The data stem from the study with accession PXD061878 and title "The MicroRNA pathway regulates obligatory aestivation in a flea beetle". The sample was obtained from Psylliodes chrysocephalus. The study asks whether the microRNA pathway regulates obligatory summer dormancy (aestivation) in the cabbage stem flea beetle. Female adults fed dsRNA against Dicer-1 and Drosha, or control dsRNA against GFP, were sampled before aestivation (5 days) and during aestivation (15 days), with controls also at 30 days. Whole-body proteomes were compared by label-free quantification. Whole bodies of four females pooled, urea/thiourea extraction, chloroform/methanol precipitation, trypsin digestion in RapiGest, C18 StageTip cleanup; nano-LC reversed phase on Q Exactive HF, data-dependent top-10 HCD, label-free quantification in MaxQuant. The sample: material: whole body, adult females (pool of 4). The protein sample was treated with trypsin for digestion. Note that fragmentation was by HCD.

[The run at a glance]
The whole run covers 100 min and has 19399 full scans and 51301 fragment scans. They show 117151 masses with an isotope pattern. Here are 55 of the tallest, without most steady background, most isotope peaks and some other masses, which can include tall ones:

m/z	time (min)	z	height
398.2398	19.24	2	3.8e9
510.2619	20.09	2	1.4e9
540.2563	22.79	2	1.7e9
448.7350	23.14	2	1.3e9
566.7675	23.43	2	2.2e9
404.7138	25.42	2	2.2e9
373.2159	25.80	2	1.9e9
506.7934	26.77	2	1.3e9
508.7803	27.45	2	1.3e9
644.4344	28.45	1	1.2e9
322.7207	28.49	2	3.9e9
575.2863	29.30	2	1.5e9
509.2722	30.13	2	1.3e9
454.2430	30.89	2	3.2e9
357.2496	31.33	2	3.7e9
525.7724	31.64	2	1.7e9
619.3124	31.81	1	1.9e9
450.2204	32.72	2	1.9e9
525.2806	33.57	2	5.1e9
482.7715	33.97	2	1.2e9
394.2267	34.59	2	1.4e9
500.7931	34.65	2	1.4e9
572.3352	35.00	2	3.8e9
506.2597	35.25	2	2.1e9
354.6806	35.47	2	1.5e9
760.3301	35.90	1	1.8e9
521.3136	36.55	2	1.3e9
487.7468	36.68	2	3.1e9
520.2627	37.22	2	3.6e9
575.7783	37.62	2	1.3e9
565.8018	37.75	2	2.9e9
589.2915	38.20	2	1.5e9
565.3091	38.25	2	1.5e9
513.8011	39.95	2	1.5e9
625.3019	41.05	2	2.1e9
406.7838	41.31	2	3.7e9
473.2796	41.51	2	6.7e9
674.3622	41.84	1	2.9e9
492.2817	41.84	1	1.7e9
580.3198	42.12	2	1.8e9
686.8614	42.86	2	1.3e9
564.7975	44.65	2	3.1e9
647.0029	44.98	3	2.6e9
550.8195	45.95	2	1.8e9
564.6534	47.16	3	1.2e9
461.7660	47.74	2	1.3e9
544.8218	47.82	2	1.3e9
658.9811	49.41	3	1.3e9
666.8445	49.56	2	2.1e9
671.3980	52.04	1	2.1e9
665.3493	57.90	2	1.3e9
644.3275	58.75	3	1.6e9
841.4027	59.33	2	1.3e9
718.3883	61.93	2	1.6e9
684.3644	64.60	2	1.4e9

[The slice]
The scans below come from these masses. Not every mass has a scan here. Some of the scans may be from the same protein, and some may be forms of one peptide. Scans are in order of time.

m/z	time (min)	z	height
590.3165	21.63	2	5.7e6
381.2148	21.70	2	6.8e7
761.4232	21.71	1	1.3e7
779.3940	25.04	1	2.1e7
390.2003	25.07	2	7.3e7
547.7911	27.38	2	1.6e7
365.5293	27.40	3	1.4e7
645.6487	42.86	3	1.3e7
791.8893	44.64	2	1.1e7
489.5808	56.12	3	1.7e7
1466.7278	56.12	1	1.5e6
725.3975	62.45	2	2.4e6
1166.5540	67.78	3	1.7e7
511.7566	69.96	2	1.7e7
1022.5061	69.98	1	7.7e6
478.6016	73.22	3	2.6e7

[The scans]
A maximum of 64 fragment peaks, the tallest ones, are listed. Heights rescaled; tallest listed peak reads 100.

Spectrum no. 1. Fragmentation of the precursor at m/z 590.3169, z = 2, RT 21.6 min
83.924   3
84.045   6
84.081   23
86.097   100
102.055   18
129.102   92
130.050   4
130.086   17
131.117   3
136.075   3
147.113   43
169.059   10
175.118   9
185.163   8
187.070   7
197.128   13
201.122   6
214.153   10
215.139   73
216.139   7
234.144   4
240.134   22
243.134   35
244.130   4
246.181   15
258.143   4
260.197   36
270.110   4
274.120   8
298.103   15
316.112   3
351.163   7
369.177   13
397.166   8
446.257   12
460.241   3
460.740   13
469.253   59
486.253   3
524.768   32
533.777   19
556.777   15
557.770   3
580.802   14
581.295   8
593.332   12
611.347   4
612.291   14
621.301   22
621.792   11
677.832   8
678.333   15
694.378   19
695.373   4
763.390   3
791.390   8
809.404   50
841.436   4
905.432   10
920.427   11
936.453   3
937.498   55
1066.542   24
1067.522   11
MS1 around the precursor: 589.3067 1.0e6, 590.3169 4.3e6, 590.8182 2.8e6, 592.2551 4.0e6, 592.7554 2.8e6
Best match: IEKDTFGELK
Confidence: 99%
Assignments:
86.097	imm. L/I
129.102	y1-H2O
215.139	a2
469.253	y8++
937.498	y8
809.404	y7
147.113	y1
260.197	y2
243.134	b2
524.768	y9-H2O++
1066.542	y9
84.081	imm. K-NH3
240.134	int. EK-H2O
533.777	y9++
694.378	y6
102.055	imm. E
130.086	y1-NH3
460.740	y8-NH3++
593.332	y5
446.257	y4
920.427	b8
169.059	int. GE-H2O
791.390	b7
187.070	int. GE
84.045	imm. E-H2O
244.130	int. KD
258.143	int. EK
486.253	b4

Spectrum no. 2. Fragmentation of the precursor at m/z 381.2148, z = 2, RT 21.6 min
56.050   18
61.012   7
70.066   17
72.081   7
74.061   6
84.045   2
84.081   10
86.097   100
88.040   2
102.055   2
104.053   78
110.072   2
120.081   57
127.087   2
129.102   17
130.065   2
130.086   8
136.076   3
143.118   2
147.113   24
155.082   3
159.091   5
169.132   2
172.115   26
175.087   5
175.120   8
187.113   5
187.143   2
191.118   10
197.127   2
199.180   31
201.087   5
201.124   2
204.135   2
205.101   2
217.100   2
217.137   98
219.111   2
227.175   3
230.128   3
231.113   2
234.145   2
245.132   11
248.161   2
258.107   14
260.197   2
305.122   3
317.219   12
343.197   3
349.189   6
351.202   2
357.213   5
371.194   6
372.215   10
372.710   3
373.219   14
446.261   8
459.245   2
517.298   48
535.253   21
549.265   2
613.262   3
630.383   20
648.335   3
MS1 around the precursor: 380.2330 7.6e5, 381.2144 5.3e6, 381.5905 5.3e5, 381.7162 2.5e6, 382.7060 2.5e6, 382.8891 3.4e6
Best match: MLAEGLK
Confidence: 99%
Assignments:
86.097	imm. L/I
217.137	a2
104.053	imm. M
517.298	y5
147.113	y1
630.383	y6
129.102	y1-H2O
258.107	int. AEG
317.219	y3
245.132	b2
84.081	imm. K-NH3
372.215	parent-H2O++
130.086	y1-NH3
446.261	y4
371.194	int. LAEG
201.087	int. AE
260.197	y2
102.055	imm. E
84.045	imm. E-H2O

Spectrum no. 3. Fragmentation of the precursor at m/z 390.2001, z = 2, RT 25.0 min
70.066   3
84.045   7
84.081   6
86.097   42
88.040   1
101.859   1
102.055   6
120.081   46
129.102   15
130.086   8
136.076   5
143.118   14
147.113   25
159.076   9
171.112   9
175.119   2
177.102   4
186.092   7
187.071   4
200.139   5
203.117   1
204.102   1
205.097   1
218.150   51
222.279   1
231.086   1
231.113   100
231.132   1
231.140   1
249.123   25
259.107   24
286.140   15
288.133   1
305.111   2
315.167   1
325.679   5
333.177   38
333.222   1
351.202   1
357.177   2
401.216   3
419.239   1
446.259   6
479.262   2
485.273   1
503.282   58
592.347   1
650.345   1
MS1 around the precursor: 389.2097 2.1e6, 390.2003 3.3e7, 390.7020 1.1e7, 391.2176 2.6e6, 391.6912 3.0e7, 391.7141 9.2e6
Best match: EFGLDAK
Confidence: 99%
Assignments:
503.282	y5
218.150	y2
120.081	imm. F
86.097	imm. L/I
333.177	y3
249.123	a2
147.113	y1
259.107	b2-H2O
129.102	y1-H2O
286.140	int. GLD
143.118	int. GL-CO
159.076	int. DA-CO
171.112	int. GL
130.086	y1-NH3
84.045	imm. E-H2O
102.055	a1
84.081	imm. K-NH3
446.259	y4
200.139	y2-H2O
325.679	y6++
187.071	int. DA
177.102	int. FG-CO
357.177	int. GLDA
315.167	y3-H2O
650.345	y6
88.040	imm. D
205.097	int. FG
485.273	y5-H2O

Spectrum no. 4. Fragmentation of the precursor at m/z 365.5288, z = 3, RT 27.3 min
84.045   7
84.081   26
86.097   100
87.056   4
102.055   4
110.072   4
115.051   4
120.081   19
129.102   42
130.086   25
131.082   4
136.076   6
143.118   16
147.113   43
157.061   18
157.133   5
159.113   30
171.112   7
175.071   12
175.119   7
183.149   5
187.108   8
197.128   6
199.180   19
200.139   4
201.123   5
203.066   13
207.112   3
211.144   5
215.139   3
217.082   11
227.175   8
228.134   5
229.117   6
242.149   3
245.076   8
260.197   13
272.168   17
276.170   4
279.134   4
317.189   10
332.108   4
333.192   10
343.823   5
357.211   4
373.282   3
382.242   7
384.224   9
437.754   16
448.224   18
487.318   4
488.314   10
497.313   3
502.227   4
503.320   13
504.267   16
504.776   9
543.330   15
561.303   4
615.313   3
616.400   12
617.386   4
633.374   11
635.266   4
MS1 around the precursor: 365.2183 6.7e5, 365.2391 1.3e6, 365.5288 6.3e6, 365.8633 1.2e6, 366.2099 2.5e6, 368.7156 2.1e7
Best match: SDEFKDIIK
Confidence: 99%
Assignments:
86.097	imm. L/I
147.113	y1
129.102	y1-H2O
84.081	imm. K-NH3
130.086	y1-NH3
120.081	imm. F
437.754	y7-H2O++
504.267	y8++
203.066	b2
260.197	y2
616.400	y5
175.071	a2
488.314	y4
84.045	imm. E-H2O
382.242	y6++
102.055	imm. E
357.211	int. KDI
332.108	b3
373.282	y3

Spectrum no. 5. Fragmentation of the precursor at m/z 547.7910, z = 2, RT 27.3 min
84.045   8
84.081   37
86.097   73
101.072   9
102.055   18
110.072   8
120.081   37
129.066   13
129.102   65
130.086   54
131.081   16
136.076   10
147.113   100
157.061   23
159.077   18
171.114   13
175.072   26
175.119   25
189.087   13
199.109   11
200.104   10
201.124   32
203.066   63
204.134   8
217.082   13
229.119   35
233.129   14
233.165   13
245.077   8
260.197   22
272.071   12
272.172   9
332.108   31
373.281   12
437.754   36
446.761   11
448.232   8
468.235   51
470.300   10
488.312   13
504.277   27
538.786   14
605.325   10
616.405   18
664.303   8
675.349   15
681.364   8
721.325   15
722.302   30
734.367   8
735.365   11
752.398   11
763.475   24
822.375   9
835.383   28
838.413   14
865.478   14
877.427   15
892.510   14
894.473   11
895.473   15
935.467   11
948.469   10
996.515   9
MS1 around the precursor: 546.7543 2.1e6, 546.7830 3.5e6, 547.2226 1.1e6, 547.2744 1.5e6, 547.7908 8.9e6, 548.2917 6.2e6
The same neutral mass as scan 4, at another charge and at about the same time. Recurring here: that scan's b2, b3, y1, y2, y3, y4, y5 and y8++.
Best match: SDEFKDIIK
Confidence: 99%
Assignments:
147.113	y1
86.097	imm. L/I
129.102	y1-H2O
203.066	b2
130.086	y1-NH3
84.081	imm. K-NH3
120.081	imm. F
437.754	y7-H2O++
229.119	int. DI
201.124	int. DI-CO
332.108	b3
722.302	b6
835.383	b7
504.277	y8++
175.072	a2
763.475	y6
260.197	y2
616.405	y5
102.055	imm. E
538.786	parent-H2O++
892.510	y7
488.312	y4
217.082	int. DE-CO
373.281	y3
446.761	y7++
948.469	b8
470.300	y4-H2O
245.077	int. DE
84.045	imm. E-H2O

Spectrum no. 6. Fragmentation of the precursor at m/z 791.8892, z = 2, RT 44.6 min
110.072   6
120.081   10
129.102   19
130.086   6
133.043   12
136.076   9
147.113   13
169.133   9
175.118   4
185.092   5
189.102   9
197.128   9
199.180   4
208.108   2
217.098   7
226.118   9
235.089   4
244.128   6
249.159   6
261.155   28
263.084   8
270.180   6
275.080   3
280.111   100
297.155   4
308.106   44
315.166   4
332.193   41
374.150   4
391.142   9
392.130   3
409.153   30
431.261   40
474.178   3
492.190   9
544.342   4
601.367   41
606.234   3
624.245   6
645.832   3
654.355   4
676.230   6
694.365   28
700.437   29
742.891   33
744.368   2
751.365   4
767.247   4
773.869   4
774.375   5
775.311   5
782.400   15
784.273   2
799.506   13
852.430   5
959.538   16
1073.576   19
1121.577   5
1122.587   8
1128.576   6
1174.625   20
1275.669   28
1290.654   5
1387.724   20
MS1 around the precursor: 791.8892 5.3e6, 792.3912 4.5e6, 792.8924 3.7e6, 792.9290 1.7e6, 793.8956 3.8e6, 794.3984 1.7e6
Best match: C(+57.02)FTTNC(+57.02)VVGIVANK
Confidence: 99%
Assignments:
280.111	a2
308.106	b2
332.193	y3
601.367	y6
431.261	y4
409.153	b3
700.437	y7
1275.669	y12
261.155	y2
1174.625	y11
1073.576	y10
129.102	y1-H2O
959.538	y9
147.113	y1
799.506	y8
133.043	a1
120.081	imm. F
391.142	b3-H2O
492.190	b4-H2O
130.086	y1-NH3
624.245	b5
244.128	y2-NH3
270.180	int. VGI
544.342	y5
767.247	b6-NH3
374.150	int. NC(+57.02)V
315.166	y3-NH3
606.234	b5-H2O
275.080	int. NC(+57.02)
784.273	b6

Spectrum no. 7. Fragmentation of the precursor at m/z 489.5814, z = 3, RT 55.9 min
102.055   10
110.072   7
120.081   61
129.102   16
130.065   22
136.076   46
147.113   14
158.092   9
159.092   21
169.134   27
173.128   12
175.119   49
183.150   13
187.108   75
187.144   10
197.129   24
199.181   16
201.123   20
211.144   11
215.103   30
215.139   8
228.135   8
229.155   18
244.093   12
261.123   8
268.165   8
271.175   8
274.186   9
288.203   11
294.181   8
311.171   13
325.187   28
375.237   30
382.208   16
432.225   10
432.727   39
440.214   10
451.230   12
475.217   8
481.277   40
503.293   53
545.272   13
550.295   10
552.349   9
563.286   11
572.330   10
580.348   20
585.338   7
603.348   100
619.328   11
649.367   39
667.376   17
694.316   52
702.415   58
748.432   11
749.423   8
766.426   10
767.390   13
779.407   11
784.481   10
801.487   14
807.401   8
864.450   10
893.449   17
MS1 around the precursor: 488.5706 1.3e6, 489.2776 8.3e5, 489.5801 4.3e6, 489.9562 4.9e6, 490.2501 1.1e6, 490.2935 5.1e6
Best match: STINFPIGGEFER
Confidence: 90%
Assignments:
120.081	imm. F
694.316	y6
175.119	y1
545.272	b5-H2O
451.230	y3
563.286	b5
102.055	imm. E
158.092	y1-NH3
807.401	y7
Further peaks fit a co-eluting peptide: VPVANVSVVDLTVR, charge 3, m/z 489.96; its peaks: b2 197.129, y2 274.186, y3 375.237, b5 481.277, b6 580.348, y5 603.348, b7 667.376, y6 702.415, y7 801.487

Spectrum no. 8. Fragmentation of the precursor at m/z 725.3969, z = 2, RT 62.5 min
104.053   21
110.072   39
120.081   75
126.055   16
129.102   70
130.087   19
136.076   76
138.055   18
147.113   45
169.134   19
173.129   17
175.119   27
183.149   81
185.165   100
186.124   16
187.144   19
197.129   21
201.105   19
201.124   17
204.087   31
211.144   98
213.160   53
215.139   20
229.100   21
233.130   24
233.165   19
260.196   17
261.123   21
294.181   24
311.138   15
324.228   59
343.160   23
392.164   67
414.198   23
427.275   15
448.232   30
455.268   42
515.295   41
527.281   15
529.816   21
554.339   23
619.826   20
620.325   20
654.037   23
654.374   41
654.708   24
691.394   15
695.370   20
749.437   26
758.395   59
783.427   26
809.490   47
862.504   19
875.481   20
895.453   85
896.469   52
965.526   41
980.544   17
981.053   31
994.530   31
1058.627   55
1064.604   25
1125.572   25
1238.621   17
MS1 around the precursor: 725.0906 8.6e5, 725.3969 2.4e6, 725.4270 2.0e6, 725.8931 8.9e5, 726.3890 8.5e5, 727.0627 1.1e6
Best match: MPYPVITAM(+15.99)GILK
Confidence: 99%
Assignments:
136.076	imm. Y
129.102	y1-H2O
392.164	b3
1058.627	y10
147.113	y1
104.053	imm. M
229.100	b2
529.816	y10++
130.087	y1-NH3
862.504	y8
201.105	a2
260.196	y2

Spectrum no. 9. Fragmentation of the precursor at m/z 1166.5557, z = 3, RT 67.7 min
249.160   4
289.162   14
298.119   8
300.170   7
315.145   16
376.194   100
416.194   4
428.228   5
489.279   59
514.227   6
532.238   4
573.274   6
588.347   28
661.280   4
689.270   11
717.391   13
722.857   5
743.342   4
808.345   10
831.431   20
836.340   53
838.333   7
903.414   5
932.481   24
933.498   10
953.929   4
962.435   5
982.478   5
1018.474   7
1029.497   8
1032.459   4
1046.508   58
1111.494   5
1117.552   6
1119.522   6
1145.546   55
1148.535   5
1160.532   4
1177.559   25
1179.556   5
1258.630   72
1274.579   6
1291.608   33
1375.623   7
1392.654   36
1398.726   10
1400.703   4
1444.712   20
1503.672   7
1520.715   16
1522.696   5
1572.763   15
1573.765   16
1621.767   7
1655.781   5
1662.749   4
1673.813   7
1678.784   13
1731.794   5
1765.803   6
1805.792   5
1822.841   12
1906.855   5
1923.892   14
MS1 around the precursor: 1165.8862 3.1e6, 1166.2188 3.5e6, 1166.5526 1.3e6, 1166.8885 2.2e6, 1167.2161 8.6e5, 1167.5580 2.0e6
Best match: LYC(+57.02)DHFPLVIWQTGSGTQTNM(+15.99)NSNEVISNR
Confidence: 90%
Assignments:
376.194	y3
1258.630	b10
489.279	y4
1145.546	b9
836.340	b6
588.347	y5
1444.712	b11
831.431	y7
315.145	int. WQ
1573.765	b12 M+1
1572.763	b12
289.162	y2
717.391	y6
689.270	b5
808.345	a6
300.170	int. IW
1673.813	b13
573.274	b9++
1117.552	a9
428.228	int. IWQ
1522.696	y13
722.857	b11++
1111.494	y20-H2O++
1179.556	y10
249.160	a2
661.280	a5
416.194	int. WQT
1160.532	parent-H2O+++
1662.749	y15-H2O

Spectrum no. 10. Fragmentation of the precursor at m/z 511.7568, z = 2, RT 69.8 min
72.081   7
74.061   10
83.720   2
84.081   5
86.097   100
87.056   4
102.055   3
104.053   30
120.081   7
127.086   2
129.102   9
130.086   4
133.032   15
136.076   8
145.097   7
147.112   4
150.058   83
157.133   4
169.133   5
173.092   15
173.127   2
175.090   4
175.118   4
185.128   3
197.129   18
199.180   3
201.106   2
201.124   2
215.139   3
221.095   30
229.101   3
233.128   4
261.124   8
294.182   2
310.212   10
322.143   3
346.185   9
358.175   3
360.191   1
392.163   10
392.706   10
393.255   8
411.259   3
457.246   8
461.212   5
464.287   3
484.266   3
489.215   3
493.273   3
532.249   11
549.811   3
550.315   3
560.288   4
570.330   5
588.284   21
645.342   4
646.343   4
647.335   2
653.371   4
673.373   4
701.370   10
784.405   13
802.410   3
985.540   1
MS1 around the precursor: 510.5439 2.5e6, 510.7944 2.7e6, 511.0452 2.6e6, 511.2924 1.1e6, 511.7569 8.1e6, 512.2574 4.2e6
Best match: MPYPVITAM
Confidence: 99%
Assignments:
86.097	imm. L/I
150.058	y1
221.095	y2
104.053	imm. M
588.284	b5
197.129	int. PV
173.092	int. TA
784.405	b7-H2O
74.061	imm. T
701.370	b6
392.163	b3
310.212	int. PVI
261.124	int. PY
136.076	imm. Y
457.246	int. PYPV
145.097	int. TA-CO
72.081	imm. V
570.330	int. PYPVI
169.133	int. PV-CO
233.128	int. PY-CO
560.288	a5
673.373	a6
489.215	b4
215.139	int. IT
411.259	int. PVIT
322.143	y3
802.410	b7
358.175	int. PYP
229.101	b2
201.106	a2
360.191	int. YPV

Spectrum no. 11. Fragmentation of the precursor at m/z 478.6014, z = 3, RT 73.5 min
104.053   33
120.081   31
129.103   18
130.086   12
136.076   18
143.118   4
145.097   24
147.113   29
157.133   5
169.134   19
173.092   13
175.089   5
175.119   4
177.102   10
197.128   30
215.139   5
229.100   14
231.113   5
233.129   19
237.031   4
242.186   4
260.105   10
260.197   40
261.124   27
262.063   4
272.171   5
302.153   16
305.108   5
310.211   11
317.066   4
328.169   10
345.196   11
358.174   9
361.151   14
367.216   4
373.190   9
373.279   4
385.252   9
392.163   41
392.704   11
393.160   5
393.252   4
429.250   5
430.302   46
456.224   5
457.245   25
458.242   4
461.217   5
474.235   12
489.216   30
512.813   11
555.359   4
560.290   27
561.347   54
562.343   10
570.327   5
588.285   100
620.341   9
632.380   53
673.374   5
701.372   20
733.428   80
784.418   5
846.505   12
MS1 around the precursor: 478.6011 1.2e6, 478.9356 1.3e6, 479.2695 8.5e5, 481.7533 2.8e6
Against scan 8, this peptide measures about 16.00 Da lighter. The peaks in common include scan 8's b2, b3, y1 and y2. Moved by the same mass: that scan's y8 to 846.505.
Best match: MPYPVITAMGILK
Confidence: 98%
Assignments:
588.285	b5
733.428	y7
561.347	y5
632.380	y6
430.302	y4
392.163	b3
260.197	y2
104.053	imm. M
197.128	int. PV
489.216	b4
147.113	y1
261.124	int. PY
560.290	a5
457.245	int. PYPV
145.097	int. TA-CO
701.372	b6
169.134	int. PV-CO
233.129	int. PY-CO
129.103	y1-H2O
136.076	imm. Y
302.153	int. MGI
361.151	int. TAMG
229.100	b2
173.092	int. TA
130.086	y1-NH3
846.505	y8
310.211	int. PVI
512.813	y10-H2O++
260.105	int. AMG
373.190	int. AMGI
358.174	int. PYP
570.327	int. PYPVI
673.374	a6
215.139	int. IT
367.216	y7++
373.279	y3
242.186	y2-H2O

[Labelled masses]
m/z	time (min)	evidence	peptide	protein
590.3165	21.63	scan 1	IEKDTFGELK	fumarate hydratase (A0A9P0GC51)
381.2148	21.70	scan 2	MLAEGLK	fumarate hydratase (A0A9P0GC51)
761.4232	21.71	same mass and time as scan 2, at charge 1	MLAEGLK	fumarate hydratase (A0A9P0GC51)
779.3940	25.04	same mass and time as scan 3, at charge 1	EFGLDAK	fumarate hydratase (A0A9P0GC51)
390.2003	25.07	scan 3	EFGLDAK	fumarate hydratase (A0A9P0GC51)
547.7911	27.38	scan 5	SDEFKDIIK	fumarate hydratase (A0A9P0GC51)
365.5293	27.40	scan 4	SDEFKDIIK	fumarate hydratase (A0A9P0GC51)
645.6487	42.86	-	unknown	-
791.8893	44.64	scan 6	C(+57.02)FTTNC(+57.02)VVGIVANK	fumarate hydratase (A0A9P0GC51)
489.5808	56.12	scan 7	STINFPIGGEFER	fumarate hydratase (A0A9P0GC51)
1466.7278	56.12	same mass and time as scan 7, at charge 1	STINFPIGGEFER	fumarate hydratase (A0A9P0GC51)
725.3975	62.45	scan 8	MPYPVITAM(+15.99)GILK	fumarate hydratase (A0A9P0GC51)
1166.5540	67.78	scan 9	LYC(+57.02)DHFPLVIWQTGSGTQTNM(+15.99)NSNEVISNR	fumarate hydratase (A0A9P0GC51)
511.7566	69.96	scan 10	MPYPVITAM	fumarate hydratase (A0A9P0GC51)
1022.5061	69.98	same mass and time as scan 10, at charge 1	MPYPVITAM	fumarate hydratase (A0A9P0GC51)
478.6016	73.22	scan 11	MPYPVITAMGILK	fumarate hydratase (A0A9P0GC51)

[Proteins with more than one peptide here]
- Scans 1, 2, 3, 4, 5, 6, 7, 8, 9, 10 and 11: 9 peptides of fumarate hydratase (PSYICH_LOCUS5614, A0A9P0GC51). These scans cover residues 43-52, 66-91, 100-106, 123-152, 205-211, 214-222 and 421-434 of its 502 residues.